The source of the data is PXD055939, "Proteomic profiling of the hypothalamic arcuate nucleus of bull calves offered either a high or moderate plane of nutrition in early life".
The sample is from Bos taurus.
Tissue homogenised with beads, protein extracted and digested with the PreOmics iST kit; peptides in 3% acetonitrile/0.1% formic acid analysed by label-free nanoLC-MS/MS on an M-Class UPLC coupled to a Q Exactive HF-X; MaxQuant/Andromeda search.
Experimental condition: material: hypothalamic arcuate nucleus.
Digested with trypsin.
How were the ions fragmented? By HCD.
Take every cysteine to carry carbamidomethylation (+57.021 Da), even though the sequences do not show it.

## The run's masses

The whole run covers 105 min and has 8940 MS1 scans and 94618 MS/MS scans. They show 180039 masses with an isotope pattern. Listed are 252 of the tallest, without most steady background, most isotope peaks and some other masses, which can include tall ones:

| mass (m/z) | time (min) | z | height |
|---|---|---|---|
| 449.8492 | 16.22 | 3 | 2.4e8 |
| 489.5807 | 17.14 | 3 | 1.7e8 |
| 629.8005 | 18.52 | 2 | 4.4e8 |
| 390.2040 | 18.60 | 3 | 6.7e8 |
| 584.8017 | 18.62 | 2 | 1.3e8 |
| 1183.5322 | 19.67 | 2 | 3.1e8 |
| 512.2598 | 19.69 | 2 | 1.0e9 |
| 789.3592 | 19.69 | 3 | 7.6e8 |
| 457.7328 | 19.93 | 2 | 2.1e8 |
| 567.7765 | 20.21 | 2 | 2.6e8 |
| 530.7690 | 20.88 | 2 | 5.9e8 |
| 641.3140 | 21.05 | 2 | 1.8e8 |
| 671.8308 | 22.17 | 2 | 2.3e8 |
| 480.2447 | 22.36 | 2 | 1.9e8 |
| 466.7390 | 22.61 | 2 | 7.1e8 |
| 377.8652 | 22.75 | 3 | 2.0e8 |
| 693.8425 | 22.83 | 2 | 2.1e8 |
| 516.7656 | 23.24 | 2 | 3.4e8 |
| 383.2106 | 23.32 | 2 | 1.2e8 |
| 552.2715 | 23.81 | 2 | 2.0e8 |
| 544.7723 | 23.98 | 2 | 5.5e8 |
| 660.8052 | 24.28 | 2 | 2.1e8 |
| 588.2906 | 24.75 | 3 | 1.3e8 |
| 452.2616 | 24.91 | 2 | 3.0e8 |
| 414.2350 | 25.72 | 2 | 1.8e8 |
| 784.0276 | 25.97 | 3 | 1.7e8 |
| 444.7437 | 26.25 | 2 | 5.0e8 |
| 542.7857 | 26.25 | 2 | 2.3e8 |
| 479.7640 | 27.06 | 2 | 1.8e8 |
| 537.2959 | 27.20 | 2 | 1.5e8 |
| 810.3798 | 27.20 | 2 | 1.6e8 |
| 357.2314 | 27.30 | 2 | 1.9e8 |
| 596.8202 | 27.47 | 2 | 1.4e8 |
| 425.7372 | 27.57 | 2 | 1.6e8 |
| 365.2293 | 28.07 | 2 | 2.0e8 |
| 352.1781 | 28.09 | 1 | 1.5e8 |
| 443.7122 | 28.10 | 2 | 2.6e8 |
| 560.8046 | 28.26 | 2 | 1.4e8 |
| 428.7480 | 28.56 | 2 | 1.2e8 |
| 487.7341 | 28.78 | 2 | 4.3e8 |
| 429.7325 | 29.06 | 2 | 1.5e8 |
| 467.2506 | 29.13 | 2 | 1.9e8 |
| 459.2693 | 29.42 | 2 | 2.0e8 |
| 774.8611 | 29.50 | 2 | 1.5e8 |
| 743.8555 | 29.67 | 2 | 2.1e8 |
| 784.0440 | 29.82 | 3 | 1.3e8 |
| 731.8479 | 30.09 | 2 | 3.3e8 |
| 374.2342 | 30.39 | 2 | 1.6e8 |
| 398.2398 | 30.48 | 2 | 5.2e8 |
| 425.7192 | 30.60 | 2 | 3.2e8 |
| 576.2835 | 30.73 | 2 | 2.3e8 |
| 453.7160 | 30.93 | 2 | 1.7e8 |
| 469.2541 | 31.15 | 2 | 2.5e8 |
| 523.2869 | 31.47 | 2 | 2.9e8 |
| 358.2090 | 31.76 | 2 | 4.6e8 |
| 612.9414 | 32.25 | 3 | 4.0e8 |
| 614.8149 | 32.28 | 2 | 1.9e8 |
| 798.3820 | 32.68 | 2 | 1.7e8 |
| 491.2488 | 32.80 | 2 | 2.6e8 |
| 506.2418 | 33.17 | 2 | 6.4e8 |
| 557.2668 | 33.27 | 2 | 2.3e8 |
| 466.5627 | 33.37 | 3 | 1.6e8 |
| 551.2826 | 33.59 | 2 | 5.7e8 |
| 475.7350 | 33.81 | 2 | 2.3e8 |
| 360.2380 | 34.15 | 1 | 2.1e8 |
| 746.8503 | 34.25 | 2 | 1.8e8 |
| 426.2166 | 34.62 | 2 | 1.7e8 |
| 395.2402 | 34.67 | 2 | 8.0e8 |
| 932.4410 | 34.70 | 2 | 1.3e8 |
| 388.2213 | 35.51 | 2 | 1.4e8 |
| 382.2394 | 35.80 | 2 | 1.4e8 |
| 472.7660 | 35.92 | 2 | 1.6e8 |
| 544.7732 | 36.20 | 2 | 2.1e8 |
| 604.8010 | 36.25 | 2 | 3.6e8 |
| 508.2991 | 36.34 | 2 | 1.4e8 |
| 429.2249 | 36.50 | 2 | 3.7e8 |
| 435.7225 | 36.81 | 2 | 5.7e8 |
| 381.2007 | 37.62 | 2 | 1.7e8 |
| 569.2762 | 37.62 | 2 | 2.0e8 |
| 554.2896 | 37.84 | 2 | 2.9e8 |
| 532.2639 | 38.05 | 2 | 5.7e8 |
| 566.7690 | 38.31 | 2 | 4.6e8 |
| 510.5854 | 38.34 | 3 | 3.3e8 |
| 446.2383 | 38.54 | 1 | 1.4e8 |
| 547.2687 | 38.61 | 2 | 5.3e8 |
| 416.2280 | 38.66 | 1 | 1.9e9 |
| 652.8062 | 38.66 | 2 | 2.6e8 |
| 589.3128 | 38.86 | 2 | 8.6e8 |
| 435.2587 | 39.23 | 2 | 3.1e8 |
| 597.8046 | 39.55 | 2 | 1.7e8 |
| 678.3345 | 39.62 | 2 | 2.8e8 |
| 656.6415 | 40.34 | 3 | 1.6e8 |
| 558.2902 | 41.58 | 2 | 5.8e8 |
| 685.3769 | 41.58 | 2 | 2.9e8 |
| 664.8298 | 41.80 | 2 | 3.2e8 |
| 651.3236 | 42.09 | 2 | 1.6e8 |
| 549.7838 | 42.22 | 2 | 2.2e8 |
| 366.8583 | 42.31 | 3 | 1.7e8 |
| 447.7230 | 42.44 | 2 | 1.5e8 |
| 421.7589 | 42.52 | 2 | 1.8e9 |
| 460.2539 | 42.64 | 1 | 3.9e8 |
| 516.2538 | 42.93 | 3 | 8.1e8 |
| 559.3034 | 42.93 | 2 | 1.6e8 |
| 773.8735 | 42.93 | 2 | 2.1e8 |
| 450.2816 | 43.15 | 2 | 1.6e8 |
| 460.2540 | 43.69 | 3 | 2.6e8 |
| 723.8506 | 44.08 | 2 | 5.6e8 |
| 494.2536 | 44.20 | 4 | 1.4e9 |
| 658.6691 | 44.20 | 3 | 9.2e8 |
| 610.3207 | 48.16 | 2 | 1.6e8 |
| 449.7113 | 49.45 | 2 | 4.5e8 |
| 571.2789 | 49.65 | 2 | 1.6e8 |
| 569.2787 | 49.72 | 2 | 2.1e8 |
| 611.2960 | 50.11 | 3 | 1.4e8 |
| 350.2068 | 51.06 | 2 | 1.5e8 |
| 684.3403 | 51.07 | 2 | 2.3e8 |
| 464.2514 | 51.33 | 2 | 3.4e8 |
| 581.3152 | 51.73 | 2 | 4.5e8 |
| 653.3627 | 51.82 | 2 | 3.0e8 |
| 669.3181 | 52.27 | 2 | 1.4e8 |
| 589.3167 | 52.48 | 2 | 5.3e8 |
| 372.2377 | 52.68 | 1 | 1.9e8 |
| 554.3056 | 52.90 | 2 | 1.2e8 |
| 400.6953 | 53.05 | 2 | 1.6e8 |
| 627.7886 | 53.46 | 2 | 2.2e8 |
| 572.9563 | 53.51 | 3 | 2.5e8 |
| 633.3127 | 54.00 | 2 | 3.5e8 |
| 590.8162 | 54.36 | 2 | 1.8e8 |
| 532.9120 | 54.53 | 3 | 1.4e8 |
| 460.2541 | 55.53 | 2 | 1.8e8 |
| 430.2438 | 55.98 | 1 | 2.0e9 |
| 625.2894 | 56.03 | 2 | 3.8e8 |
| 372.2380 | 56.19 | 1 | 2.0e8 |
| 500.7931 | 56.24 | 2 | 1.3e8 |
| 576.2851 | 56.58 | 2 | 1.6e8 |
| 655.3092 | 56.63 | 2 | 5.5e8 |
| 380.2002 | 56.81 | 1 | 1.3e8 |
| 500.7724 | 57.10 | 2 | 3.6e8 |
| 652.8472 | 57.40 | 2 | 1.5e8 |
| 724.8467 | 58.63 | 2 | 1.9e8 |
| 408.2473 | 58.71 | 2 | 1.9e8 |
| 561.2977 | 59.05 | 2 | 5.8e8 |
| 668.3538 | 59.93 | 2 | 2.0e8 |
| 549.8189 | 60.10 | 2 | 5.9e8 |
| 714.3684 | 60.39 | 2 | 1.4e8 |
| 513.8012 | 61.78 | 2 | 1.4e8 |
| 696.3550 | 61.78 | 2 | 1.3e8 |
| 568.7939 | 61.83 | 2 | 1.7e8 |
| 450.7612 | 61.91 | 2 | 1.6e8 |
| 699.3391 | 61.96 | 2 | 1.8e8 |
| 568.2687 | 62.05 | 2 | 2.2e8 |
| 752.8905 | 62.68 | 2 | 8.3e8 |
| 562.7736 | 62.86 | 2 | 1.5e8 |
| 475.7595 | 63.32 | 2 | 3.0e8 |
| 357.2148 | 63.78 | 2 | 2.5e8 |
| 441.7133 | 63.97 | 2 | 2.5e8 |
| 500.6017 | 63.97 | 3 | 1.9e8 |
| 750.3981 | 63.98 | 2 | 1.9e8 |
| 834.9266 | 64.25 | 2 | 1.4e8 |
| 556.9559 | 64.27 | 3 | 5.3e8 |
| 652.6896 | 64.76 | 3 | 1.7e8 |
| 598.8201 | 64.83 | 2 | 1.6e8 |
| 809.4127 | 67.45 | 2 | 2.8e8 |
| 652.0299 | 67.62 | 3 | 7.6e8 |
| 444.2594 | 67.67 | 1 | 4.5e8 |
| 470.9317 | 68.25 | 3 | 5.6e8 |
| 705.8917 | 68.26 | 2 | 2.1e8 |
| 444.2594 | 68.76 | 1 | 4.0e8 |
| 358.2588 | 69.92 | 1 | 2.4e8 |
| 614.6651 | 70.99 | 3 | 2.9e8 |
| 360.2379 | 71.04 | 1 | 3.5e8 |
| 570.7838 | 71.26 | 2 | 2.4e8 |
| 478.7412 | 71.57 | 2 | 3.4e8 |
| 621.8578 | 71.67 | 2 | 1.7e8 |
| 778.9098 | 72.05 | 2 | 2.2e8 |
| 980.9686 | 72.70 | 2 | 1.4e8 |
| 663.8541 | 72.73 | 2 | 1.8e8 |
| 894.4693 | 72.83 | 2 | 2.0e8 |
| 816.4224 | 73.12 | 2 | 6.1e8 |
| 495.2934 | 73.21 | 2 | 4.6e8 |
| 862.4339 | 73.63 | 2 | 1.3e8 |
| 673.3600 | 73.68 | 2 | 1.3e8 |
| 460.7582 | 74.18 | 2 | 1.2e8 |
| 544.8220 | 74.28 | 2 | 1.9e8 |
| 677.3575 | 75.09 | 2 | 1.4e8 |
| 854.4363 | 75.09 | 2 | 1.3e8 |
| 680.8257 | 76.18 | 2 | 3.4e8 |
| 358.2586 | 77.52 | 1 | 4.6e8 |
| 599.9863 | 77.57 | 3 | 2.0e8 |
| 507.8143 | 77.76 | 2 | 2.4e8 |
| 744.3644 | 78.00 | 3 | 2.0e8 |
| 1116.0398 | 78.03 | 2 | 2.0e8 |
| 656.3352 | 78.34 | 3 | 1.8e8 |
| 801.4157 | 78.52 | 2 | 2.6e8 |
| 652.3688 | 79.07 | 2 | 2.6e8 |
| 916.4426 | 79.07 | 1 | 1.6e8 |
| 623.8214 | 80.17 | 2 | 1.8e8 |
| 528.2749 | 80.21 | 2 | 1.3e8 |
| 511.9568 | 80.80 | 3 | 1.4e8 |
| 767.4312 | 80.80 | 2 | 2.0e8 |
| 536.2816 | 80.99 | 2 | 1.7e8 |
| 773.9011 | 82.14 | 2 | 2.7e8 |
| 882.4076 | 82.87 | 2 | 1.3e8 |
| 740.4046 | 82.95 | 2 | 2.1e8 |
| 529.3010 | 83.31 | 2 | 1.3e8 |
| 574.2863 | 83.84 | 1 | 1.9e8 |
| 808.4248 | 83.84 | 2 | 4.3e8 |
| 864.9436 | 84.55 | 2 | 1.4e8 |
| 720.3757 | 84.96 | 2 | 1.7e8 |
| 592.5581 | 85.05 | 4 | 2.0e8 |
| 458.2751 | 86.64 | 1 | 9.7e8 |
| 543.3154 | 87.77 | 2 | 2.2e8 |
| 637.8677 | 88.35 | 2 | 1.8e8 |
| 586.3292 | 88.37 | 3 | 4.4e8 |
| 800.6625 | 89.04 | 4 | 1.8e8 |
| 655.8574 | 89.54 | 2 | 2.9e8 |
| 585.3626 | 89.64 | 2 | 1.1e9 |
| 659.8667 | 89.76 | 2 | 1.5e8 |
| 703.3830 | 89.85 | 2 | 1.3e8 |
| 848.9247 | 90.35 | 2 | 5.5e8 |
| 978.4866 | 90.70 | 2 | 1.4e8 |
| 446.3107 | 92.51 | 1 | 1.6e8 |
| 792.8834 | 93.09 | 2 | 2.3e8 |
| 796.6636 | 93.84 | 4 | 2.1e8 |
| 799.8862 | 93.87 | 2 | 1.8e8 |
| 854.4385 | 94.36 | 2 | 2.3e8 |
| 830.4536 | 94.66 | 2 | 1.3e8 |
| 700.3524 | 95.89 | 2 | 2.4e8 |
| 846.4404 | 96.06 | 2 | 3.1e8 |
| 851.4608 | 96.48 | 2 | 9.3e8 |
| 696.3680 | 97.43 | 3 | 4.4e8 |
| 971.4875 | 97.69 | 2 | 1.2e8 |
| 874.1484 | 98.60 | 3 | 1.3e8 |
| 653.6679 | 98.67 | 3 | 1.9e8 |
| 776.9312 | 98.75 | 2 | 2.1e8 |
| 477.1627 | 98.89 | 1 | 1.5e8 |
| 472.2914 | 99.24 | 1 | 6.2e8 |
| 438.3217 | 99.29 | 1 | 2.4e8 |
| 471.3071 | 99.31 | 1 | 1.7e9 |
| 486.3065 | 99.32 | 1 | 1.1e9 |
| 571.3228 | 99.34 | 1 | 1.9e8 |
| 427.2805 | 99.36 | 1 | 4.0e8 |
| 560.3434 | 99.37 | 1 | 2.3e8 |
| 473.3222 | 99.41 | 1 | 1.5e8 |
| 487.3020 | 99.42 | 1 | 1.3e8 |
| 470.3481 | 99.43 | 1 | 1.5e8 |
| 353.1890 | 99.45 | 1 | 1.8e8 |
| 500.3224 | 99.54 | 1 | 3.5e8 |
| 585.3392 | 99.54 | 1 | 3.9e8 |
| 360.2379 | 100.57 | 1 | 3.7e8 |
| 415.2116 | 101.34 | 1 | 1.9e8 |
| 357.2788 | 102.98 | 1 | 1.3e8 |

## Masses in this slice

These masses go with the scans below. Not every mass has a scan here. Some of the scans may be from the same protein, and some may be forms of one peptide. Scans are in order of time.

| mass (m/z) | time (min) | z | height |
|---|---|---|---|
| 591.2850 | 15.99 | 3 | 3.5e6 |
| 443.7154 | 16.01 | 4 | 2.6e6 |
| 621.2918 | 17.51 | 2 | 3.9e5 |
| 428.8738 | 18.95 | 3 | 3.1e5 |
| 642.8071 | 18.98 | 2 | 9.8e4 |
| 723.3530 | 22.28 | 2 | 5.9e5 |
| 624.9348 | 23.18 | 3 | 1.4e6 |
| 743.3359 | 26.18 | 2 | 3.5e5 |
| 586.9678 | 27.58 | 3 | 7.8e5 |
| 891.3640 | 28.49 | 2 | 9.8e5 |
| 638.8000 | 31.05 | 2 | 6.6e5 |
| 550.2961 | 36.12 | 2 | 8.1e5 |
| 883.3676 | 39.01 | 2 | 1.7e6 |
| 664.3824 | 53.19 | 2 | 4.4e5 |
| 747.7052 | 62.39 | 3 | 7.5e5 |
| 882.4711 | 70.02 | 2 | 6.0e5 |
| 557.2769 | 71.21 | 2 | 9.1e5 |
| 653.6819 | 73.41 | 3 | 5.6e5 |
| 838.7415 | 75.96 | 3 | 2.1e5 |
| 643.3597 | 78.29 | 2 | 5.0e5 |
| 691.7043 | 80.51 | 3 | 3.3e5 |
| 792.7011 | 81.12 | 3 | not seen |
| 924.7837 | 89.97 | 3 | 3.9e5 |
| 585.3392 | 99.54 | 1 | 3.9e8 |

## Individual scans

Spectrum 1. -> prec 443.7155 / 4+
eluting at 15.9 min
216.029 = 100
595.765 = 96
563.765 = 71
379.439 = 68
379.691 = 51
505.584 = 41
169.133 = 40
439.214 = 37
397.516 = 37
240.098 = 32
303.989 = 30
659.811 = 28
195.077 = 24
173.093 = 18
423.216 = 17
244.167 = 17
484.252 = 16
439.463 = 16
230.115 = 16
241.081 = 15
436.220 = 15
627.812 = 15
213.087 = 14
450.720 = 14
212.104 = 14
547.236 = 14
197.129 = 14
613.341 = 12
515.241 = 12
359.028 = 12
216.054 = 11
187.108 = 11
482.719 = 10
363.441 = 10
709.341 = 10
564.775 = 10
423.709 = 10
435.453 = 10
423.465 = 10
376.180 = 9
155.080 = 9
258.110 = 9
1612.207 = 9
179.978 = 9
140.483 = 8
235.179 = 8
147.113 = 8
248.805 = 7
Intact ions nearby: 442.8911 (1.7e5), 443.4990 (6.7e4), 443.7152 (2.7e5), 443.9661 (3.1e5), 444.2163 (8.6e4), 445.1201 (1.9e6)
Ion assignments:
595.765: y10²⁺
563.765: y10-CH4SO²⁺
379.439: y13⁴⁺
379.691: y13⁴⁺ iso1
505.584: y13³⁺
439.214: parent-H2O⁴⁺
397.516: y10³⁺
240.098: b2-H2O
659.811: y11²⁺
439.463: parent-NH3⁴⁺
230.115: a2
241.081: b2-NH3
436.220: b4-H2O
627.812: y11-CH4SO²⁺
450.720: y8-CH4SO²⁺
547.236: y9²⁺
515.241: y9-CH4SO²⁺
482.719: y8²⁺
709.341: y12²⁺
258.110: b2
Best match: QEPVKPEEGRDM[+15.9949]ANR (0.90)

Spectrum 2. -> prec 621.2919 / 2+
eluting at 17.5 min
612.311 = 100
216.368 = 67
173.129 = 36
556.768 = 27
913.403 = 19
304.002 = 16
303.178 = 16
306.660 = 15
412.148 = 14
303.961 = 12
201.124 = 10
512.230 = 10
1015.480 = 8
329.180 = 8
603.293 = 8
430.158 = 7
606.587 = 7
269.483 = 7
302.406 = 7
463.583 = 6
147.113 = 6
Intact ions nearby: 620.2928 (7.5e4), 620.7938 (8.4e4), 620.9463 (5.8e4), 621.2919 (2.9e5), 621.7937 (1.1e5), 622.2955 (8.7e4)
Ion assignments:
612.311: y5
173.129: a2
913.403: y8
303.178: y2
306.660: y5²⁺
201.124: b2
512.230: y9-H2O²⁺
329.180: b3
430.158: QGED internal
Best match: TVQGEDPPDQR (0.90)

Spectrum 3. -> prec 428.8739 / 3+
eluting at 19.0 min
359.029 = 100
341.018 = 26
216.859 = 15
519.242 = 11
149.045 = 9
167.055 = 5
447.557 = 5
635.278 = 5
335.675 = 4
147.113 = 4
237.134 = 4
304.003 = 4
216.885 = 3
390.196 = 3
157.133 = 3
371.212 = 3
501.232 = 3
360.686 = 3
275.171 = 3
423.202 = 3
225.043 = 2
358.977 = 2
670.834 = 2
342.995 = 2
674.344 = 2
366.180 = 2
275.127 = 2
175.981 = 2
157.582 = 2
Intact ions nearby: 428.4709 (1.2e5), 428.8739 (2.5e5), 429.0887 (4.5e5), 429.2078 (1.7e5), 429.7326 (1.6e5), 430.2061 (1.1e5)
Ion assignments:
519.242: y5
635.278: b6-H2O
147.113: y1
237.134: b2
390.196: y4
501.232: y5-H2O
275.171: y3
423.202: b4
366.180: b3
Best match: VHEGETIEDGAK (0.99)

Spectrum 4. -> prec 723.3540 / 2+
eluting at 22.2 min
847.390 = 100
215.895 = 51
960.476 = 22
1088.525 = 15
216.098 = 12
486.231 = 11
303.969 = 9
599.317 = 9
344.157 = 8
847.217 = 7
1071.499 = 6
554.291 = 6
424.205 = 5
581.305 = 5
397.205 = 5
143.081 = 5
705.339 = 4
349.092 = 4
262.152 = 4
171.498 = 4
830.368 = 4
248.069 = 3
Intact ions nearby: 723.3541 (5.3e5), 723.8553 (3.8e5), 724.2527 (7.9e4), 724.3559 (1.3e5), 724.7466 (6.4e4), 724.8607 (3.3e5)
Ion assignments:
847.390: y8
960.476: y9
1088.525: y10
216.098: SQ internal
486.231: b5
599.317: b6
344.157: SQQ internal
1071.499: y10-NH3
424.205: y8²⁺
581.305: b6-H2O
143.081: b2
262.152: y2
830.368: y8-NH3
Best match: AASQQLPNSSEASR (0.90)

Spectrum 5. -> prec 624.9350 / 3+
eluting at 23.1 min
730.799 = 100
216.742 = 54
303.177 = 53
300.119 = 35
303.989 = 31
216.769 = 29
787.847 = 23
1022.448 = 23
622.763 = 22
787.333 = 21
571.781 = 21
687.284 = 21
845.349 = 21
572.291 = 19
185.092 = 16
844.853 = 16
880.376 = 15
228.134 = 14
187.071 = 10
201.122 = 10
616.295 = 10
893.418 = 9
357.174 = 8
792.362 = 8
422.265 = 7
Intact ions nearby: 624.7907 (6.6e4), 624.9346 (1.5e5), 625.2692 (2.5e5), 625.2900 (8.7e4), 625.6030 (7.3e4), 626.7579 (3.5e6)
Ion assignments:
730.799: y13²⁺
303.177: y2
300.119: b3
622.763: y11²⁺
787.333: y14²⁺
687.284: y12²⁺
845.349: y15²⁺ iso1
185.092: b2
844.853: y15²⁺
880.376: y16²⁺
187.071: AD internal
201.122: IS internal
Best match: [+42.0106]-AADISESGGHDCRGDQR (0.90)

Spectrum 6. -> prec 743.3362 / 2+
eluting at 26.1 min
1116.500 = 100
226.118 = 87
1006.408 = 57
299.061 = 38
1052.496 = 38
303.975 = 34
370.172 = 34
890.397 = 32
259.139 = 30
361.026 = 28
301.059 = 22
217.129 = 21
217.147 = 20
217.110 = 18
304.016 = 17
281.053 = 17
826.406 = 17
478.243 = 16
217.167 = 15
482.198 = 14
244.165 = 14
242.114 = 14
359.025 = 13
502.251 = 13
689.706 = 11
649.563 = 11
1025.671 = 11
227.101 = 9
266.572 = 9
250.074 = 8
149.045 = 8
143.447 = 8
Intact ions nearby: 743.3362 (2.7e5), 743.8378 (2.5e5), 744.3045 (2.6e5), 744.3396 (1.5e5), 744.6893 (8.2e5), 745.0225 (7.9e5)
Ion assignments:
1116.500: y10
1052.496: y10-CH4SO
370.172: b4
890.397: y8
826.406: y8-CH4SO
478.243: y4
242.114: b3
Best match: SGPQPEPEADGVM[+15.9949]R (0.90)

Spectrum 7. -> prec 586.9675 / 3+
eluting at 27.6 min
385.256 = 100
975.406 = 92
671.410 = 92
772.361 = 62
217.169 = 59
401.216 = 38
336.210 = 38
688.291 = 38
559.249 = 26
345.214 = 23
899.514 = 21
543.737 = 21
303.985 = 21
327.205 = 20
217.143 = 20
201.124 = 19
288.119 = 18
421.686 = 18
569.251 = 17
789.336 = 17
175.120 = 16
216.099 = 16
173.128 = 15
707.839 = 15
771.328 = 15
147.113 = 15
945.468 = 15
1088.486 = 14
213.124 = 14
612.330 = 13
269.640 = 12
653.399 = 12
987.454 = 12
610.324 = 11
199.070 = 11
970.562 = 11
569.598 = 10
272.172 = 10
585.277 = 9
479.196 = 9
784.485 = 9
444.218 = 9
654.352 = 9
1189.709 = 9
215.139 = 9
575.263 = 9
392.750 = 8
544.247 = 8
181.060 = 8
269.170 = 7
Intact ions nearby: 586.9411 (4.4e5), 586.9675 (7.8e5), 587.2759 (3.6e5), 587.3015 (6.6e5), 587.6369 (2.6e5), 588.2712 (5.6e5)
Ion assignments:
975.406: b9
671.410: y6
336.210: y6²⁺
688.291: b6
559.249: b5
345.214: y3
899.514: y8
327.205: y3-H2O
288.119: SAE internal
421.686: b8-H2O²⁺
789.336: b7
707.839: b13²⁺
771.328: b7-H2O
147.113: y1
1088.486: b10
653.399: y6-H2O
970.562: y9
479.196: b9-H2O²⁺
784.485: y7
444.218: b4
392.750: y7²⁺
Best match: RSAEDETADLPTKPTK (0.99)

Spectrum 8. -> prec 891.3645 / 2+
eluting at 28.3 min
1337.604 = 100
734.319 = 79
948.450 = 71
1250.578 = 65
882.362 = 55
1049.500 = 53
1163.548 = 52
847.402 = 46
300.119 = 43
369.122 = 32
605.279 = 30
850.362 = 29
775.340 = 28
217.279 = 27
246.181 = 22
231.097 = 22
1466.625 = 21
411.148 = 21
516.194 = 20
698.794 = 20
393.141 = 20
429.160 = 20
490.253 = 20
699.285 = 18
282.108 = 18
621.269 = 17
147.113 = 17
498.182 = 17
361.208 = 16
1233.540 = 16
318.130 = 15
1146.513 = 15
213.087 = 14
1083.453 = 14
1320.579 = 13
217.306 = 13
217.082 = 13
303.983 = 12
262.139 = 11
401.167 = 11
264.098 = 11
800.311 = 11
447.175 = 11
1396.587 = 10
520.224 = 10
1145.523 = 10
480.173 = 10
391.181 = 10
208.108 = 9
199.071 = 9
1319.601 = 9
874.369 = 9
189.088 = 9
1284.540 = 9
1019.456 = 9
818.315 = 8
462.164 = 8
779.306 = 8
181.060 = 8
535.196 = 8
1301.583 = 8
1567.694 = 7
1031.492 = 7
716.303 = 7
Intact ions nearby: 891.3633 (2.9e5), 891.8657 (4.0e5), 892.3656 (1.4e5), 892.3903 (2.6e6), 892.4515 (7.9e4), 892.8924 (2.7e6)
Ion assignments:
882.362: parent-H2O²⁺
369.122: b3-NH3
698.794: y12²⁺
699.285: b6
621.269: y5
147.113: y1
1083.453: y9
262.139: y2
1396.587: y12
520.224: y4
391.181: y3
208.108: b2-H2O
1019.456: y9-CH4SO
818.315: y14-H2O²⁺
Best match: QPCPSESDM[+15.9949]ITEEDK (0.99)

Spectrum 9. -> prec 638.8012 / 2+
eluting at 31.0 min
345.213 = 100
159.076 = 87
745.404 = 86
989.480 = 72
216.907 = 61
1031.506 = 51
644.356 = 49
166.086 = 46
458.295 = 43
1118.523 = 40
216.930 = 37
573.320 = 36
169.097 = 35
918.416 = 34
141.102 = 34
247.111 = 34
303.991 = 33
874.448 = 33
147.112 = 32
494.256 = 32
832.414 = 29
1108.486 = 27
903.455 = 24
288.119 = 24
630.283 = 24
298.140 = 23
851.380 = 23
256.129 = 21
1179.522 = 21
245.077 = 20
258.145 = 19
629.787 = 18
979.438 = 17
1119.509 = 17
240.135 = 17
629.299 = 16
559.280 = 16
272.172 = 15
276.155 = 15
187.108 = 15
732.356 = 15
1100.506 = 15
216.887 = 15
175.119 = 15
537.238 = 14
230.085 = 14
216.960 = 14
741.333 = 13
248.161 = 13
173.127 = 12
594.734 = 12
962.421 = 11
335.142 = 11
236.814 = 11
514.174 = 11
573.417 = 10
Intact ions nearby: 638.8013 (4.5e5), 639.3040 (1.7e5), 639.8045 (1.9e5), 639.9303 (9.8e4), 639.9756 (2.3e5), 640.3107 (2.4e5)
Ion assignments:
345.213: y3
159.076: b2
745.404: y7
989.480: y9
644.356: y6
458.295: y4
1118.523: y10
573.320: y5
874.448: y8
147.112: y1
288.119: b3
630.283: parent-NH3²⁺
245.077: ED internal
629.787: parent-H2O²⁺
1100.506: y10-H2O
248.161: y2
514.174: b5-H2O
Best match: SAEDETADLPTK (0.99)

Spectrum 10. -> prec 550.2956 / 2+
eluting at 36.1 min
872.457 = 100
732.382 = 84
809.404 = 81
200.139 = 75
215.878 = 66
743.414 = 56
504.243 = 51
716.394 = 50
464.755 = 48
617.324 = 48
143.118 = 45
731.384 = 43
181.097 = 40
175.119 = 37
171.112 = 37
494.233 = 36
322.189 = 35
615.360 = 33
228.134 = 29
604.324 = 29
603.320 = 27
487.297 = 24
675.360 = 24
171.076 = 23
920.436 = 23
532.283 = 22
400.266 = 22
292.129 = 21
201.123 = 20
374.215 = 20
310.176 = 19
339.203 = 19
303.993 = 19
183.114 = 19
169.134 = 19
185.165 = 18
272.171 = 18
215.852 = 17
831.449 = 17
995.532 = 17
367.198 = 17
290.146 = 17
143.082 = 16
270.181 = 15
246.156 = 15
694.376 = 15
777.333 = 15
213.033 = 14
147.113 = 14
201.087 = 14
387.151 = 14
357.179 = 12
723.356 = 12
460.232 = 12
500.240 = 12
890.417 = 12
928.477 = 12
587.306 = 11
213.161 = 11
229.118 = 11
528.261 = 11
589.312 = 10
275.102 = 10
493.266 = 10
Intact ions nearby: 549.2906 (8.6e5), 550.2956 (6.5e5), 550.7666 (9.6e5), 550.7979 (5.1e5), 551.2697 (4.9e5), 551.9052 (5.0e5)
Ion assignments:
872.457: y7
200.139: a2
743.414: y6
175.119: y1
615.360: y5
228.134: b2
487.297: y4
374.215: y3
246.156: y2
357.179: b3
Best match: NIEQQLQAR (0.50); or NEIQQLQAR (0.25)
These differ by one swap of neighbours.

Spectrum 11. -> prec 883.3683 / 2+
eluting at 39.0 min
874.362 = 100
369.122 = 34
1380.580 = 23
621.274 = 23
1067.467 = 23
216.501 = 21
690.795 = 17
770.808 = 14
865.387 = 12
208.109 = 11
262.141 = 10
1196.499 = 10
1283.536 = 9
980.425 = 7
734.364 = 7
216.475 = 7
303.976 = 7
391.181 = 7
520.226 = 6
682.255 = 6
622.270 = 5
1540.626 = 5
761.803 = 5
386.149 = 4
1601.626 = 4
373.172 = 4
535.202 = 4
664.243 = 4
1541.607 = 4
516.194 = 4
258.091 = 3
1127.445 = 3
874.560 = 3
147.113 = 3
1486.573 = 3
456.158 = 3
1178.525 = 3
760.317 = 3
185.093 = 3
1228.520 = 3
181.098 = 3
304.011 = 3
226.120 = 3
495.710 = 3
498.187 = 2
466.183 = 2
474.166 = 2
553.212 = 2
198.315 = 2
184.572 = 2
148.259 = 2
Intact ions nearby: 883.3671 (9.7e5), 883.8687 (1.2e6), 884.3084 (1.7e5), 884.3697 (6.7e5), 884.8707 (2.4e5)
Compared with scan 8, the neutral mass is about 15.99 Da lighter. Shared peaks include that scan's y1, y2, y3, y4 and y5. Moved by the same mass, divided by the ion's charge: that scan's y9 to 1067.467, y12 to 1380.580, y12²⁺ to 690.795.
Ion assignments:
874.362: parent-H2O²⁺
369.122: b3-NH3
1380.580: y12
621.274: y5
1067.467: y9
690.795: y12²⁺
770.808: y13²⁺
865.387: y7
208.109: b2-H2O
262.141: y2
1196.499: y10
1283.536: y11
980.425: y8
734.364: y6
391.181: y3
520.226: y4
682.255: b6-NH3
1540.626: y13
761.803: y13-H2O²⁺
386.149: b3
1601.626: b14-H2O
373.172: y3-H2O
516.194: PSESD internal
258.091: PC internal
1127.445: b10-H2O
147.113: y1
1486.573: b13-H2O
185.093: PS internal
1228.520: b11-H2O
226.120: b2
466.183: b4-NH3
474.166: CPSE internal
553.212: b5-NH3
Best match: QPCPSESDMITEEDK (0.99)

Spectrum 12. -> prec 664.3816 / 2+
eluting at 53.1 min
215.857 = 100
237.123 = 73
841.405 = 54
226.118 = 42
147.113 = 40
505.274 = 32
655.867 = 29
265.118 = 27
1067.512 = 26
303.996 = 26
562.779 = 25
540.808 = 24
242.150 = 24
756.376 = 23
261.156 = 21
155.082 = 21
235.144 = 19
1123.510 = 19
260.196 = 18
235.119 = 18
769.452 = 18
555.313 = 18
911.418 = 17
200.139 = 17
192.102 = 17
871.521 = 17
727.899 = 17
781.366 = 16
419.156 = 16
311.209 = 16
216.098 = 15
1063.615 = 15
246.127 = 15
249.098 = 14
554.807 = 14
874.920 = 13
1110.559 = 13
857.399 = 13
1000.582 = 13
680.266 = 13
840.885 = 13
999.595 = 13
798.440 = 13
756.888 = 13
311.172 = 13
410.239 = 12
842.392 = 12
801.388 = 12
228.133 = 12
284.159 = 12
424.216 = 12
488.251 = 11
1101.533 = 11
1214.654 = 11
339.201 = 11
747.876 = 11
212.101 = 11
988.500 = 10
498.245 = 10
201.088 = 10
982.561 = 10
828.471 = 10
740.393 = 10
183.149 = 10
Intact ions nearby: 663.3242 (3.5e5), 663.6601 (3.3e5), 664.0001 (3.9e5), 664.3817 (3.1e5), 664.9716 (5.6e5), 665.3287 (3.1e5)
Ion assignments:
147.113: y1
655.867: parent-NH3²⁺
260.196: y2
555.313: y9-H2O²⁺
871.521: y7
999.595: y8
311.172: b3-H2O
842.392: b7
1214.654: y10
982.561: y8-NH3
Best match: ISQQQEQLLLK (0.90)

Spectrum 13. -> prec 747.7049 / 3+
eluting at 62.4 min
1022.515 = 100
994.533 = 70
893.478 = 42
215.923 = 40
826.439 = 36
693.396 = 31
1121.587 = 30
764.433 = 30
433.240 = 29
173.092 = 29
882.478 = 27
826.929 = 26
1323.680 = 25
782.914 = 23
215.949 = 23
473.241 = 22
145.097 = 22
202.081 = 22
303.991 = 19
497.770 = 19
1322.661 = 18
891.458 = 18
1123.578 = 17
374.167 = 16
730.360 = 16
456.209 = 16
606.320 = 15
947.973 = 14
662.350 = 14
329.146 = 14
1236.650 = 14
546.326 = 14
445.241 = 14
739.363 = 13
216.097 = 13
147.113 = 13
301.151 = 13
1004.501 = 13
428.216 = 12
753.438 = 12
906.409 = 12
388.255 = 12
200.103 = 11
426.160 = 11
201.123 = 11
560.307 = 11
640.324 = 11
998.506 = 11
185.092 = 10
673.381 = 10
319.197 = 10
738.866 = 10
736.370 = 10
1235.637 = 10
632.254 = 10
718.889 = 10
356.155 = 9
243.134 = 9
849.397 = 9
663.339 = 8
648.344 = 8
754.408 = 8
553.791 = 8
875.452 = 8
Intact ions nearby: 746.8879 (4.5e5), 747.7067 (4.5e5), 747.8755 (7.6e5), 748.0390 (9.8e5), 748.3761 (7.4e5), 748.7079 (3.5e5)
Ion assignments:
994.533: y9
826.439: y16²⁺
1323.680: y12
782.914: y15²⁺
497.770: y9²⁺
1123.578: y10
947.973: y18²⁺
662.350: y12²⁺
329.146: b4-H2O
1236.650: y11
216.097: SGA internal
147.113: y1
388.255: y3
560.307: y5
998.506: y19²⁺
673.381: y6
718.889: y13²⁺
754.408: y14²⁺
Best match: SGTTNESGALSLEPSHIGDLQK (0.99)
Probable second peptide in the scan: TASNVEEAFINTAK (2+, m/z 747.88): b2 173.092, y3 319.197, b4 374.167, y4 433.240, y5 546.326, y6 693.396, y7 764.433, y9 1022.515, y10 1121.587, y12 1322.661

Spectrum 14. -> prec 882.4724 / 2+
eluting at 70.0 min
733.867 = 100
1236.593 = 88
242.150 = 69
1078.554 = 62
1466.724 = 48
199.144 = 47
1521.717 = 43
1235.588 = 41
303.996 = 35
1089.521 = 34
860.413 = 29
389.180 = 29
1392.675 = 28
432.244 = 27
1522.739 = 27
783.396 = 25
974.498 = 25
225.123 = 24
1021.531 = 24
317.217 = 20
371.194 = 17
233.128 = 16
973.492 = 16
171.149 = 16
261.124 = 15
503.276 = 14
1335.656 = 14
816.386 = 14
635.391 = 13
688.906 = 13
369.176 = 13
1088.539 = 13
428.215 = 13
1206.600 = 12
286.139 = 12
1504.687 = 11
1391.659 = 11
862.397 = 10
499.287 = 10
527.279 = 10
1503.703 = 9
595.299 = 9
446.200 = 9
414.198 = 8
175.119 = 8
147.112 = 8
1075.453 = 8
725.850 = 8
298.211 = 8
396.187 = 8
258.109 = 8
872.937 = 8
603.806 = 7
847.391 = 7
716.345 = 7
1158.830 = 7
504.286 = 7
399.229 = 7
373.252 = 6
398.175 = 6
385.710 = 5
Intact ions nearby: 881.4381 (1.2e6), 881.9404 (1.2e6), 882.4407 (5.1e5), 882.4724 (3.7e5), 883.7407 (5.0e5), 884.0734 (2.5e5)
Ion assignments:
733.867: y13²⁺
1078.554: y10
1466.724: y13
199.144: b2
389.180: PYQ internal
783.396: y14²⁺
1021.531: y9
171.149: a2
635.391: y5
1206.600: y11
1391.659: b13
595.299: y11-NH3²⁺
446.200: PYQG internal
175.119: y1
298.211: b3
603.806: y11²⁺
373.252: y3
Best match: VVVPYQGPSSDYVVVR (0.99)

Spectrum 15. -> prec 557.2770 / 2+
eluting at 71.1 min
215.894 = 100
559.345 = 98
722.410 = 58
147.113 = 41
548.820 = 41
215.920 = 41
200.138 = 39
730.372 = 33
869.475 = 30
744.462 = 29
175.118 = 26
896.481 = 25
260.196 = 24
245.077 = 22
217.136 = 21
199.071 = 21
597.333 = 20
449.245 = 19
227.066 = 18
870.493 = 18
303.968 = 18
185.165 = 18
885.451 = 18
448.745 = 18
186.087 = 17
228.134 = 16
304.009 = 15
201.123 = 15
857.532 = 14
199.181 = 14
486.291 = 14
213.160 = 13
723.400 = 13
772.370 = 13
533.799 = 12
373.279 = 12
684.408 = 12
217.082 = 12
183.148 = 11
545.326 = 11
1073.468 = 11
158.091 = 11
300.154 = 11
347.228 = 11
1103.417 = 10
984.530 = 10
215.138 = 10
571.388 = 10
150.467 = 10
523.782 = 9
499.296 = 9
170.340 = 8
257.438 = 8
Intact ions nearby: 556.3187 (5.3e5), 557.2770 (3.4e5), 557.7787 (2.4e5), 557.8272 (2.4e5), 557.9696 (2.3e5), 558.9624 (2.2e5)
Ion assignments:
559.345: y5
722.410: y6
147.113: y1
869.475: y7
260.196: y2
245.077: b2
227.066: b2-H2O
373.279: y3
217.082: a2
300.154: GEI internal
Best match: EDFYGEILK (0.99)

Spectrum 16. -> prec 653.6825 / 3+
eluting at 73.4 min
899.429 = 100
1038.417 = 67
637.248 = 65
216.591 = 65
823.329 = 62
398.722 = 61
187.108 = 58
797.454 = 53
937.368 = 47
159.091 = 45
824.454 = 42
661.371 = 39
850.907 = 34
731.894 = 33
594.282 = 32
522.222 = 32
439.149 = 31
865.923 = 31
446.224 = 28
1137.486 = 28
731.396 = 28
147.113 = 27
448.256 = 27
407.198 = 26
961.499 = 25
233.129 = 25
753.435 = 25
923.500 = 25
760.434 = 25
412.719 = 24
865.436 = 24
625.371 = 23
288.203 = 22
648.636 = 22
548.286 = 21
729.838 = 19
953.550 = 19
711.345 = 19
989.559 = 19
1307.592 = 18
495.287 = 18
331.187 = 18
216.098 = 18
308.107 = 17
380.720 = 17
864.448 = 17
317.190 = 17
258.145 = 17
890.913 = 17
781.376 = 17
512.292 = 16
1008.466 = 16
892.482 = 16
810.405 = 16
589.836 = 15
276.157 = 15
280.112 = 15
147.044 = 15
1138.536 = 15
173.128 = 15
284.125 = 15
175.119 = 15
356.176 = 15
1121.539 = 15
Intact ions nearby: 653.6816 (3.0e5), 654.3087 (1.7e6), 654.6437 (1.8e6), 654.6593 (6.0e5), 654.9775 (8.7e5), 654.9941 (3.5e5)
Ion assignments:
731.894: y13²⁺ iso1
731.396: y13²⁺
753.435: y6
625.371: y5
953.550: y8
781.376: b8
512.292: y4
589.836: y10²⁺
175.119: y1
Best match: TPEGLPDAPQSLQLSLHR (0.90)

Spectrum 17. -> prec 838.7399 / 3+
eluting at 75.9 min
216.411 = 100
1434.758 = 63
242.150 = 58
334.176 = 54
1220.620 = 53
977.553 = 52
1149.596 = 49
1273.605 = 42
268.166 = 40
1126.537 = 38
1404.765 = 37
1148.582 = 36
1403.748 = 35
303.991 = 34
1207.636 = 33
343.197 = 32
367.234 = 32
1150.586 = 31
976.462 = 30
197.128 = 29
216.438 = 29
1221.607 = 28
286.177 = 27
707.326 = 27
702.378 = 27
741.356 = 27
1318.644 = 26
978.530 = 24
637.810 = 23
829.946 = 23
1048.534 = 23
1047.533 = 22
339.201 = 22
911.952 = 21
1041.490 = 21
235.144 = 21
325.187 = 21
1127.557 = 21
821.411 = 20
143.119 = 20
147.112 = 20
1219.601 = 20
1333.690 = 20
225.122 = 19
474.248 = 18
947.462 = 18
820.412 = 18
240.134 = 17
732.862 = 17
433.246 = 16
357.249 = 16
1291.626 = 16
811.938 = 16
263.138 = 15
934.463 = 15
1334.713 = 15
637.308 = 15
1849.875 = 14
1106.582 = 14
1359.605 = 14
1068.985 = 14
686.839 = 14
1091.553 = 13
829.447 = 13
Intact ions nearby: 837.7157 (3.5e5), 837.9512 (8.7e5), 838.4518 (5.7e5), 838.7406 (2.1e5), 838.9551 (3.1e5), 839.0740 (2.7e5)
Ion assignments:
334.176: b3
977.553: y9
1403.748: y13
1207.636: y11
702.378: y13²⁺
1041.490: y19²⁺
143.119: a2
147.112: y1
433.246: b4
357.249: y3
1106.582: y10
Best match: GIYVMESDDTPVTEPDLSHAPIK (0.90)

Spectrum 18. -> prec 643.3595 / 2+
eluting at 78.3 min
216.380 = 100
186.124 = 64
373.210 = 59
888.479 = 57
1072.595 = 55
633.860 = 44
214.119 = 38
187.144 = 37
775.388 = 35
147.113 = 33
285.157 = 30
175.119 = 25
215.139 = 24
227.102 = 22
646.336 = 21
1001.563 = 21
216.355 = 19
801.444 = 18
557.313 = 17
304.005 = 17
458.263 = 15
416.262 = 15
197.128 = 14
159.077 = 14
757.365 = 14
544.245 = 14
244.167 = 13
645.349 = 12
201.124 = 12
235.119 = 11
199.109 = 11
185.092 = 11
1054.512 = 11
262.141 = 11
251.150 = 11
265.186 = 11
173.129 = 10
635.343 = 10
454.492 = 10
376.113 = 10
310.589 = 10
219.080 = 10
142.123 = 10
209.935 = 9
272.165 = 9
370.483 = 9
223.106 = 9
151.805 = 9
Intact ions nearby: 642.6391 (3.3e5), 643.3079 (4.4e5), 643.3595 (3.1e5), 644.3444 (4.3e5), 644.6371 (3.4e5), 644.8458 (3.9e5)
Ion assignments:
186.124: a2
888.479: y8
1072.595: y10
214.119: b2
285.157: b3
175.119: y1
1001.563: y9
801.444: y7
Best match: NVALSGVVEELR (0.99)

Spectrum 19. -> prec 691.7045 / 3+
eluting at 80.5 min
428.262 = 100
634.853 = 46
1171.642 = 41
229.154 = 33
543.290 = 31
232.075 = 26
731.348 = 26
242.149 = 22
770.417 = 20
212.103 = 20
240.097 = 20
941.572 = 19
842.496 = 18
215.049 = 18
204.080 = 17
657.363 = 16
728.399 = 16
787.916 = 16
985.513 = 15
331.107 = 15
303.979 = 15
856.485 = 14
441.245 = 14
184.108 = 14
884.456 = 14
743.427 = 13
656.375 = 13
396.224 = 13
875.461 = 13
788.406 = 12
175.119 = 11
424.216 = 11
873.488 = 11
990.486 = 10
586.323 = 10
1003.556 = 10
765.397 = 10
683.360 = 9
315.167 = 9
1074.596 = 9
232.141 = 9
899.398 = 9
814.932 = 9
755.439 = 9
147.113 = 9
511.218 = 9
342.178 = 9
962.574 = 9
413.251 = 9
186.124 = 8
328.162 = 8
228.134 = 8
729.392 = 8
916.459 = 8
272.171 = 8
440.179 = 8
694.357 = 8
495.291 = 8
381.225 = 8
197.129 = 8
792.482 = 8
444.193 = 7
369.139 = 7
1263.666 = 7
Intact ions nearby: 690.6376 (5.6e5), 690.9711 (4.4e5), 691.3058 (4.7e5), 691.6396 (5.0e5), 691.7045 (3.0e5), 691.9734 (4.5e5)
Ion assignments:
242.149: b3
787.916: y15²⁺
1074.596: y10-NH3
147.113: y1
962.574: y9
381.225: y3
792.482: y7
1263.666: y12
Best match: GALLGSPDVDGEGLALVQPHK (0.90)
Probable second peptide in the scan: LGGNVVVSLEGKPL (2+, m/z 691.41): b3 228.134, y2 229.154, b4 342.178, b5 441.245, y7 743.427, y8 842.496, y9 941.572

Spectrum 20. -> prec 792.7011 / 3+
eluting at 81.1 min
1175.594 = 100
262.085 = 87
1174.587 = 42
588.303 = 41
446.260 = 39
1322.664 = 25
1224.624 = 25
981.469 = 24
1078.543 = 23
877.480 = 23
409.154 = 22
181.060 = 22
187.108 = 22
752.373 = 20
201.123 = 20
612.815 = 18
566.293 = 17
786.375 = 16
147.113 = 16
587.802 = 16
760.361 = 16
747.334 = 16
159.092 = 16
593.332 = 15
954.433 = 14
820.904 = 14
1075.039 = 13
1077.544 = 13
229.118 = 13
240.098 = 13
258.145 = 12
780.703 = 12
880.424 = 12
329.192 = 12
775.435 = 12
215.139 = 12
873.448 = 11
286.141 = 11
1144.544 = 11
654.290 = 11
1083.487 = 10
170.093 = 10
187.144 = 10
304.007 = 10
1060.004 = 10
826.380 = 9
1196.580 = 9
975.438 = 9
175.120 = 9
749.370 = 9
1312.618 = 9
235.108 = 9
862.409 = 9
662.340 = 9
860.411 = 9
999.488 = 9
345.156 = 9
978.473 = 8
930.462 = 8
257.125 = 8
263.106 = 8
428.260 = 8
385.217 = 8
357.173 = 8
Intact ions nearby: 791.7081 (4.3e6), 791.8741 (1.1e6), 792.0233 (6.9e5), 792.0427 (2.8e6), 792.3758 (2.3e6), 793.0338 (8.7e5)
Ion assignments:
981.469: y7
752.373: y5
566.293: y4
147.113: y1
747.334: b7
159.092: imm(W)
258.145: y2-NH3
880.424: y6
215.139: b2
1144.544: y8
187.144: a2
975.438: b9
860.411: b8
385.217: y3-H2O
Best match: ITCSGDLLDEQYTQWYQQK (0.99)

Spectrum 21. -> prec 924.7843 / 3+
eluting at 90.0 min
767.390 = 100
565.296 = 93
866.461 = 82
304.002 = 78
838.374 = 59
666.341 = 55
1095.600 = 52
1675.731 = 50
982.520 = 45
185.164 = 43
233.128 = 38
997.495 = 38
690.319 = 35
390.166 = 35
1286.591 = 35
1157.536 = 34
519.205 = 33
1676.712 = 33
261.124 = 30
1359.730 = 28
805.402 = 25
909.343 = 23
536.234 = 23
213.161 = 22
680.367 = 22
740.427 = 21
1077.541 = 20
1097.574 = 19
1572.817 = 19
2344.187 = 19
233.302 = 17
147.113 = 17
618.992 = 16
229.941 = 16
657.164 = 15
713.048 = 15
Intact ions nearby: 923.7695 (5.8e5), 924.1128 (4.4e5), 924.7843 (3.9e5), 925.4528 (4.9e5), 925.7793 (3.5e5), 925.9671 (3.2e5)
Ion assignments:
767.390: y7
565.296: y5
866.461: y8
838.374: y14²⁺
666.341: y6
1095.600: b10
1675.731: y14
982.520: b9
185.164: a2
233.128: PY-CO internal
997.495: y9
390.166: PYE internal
1286.591: y11
1157.536: y10
519.205: PYEE internal
261.124: PY internal
213.161: b2
740.427: b7
147.113: y1
Best match: LVVEEGLNQLPYEECMVTTPTGYK picked at isotope +2 (0.70); or LVVEEGLNQLPYEECMVTTP[+15.9949]TGFK picked at isotope +2 (0.20)

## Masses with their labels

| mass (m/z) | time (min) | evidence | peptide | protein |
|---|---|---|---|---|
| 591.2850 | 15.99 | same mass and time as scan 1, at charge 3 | QEPVKPEEGRDM[+15.9949]ANR | RHOA |
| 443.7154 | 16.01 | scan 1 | QEPVKPEEGRDM[+15.9949]ANR | RHOA |
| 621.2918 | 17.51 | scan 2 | TVQGEDPPDQR | CAMSAP1 |
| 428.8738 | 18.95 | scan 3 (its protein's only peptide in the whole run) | VHEGETIEDGAK | NUDT1 (rests on one peptide) |
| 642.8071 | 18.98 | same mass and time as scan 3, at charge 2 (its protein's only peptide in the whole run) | VHEGETIEDGAK | NUDT1 (rests on one peptide) |
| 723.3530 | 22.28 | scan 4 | AASQQLPNSSEASR | EVL |
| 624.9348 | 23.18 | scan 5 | [+42.0106]-AADISESGGHDCRGDQR | DENR |
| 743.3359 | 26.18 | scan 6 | SGPQPEPEADGVM[+15.9949]R | RFK |
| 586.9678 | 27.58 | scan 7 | RSAEDETADLPTKPTK | PCNP |
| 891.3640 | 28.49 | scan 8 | QPCPSESDM[+15.9949]ITEEDK | PSIP1 |
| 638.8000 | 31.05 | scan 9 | SAEDETADLPTK | PCNP |
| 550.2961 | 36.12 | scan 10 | NIEQQLQAR (only a guess) | - |
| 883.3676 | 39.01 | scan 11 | QPCPSESDMITEEDK | PSIP1 |
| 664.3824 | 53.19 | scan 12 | ISQQQEQLLLK | CAMSAP1 |
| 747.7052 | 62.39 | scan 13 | SGTTNESGALSLEPSHIGDLQK | NUFIP2 |
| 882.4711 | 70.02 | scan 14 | VVVPYQGPSSDYVVVR | SORL1 |
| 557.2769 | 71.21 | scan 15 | EDFYGEILK | RFK |
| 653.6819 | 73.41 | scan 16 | TPEGLPDAPQSLQLSLHR | SORL1 |
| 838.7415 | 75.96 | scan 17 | GIYVMESDDTPVTEPDLSHAPIK | CAMSAP1 |
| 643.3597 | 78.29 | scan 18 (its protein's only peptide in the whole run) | NVALSGVVEELR | TRIM65 (rests on one peptide) |
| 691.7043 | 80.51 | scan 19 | GALLGSPDVDGEGLALVQPHK | CAMSAP1 |
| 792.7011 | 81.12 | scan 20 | ITCSGDLLDEQYTQWYQQK | Ig-like domain-containing protein (A0AAA9SGJ8) |
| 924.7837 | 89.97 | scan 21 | LVVEEGLNQLPYEECMVTTPTGYK picked at isotope +2 (uncertain) | - |
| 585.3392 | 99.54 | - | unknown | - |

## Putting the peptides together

- Scans 2, 12, 17 and 19: 4 peptides of Calmodulin regulated spectrin associated protein 1 (CAMSAP1, F1MYW2). These scans cover residues 259-281, 556-566, 1073-1093 and 1146-1156 of its 1704 residues.
- Scans 6 and 15: 2 peptides of Riboflavin kinase (RFK, F6R223). These scans cover residues 174-187 and 273-281 of its 340 residues.
- Scans 7 and 9: 2 peptides of PEST proteolytic signal-containing nuclear protein (PCNP, Q32PF3). These scans cover residues 52-67 of its 178 residues.
- Scans 14 and 16: 2 peptides of Sortilin-related receptor (SORL1, A0AAA9TD06). These scans cover residues 1672-1689 and 1937-1952 of its 2240 residues.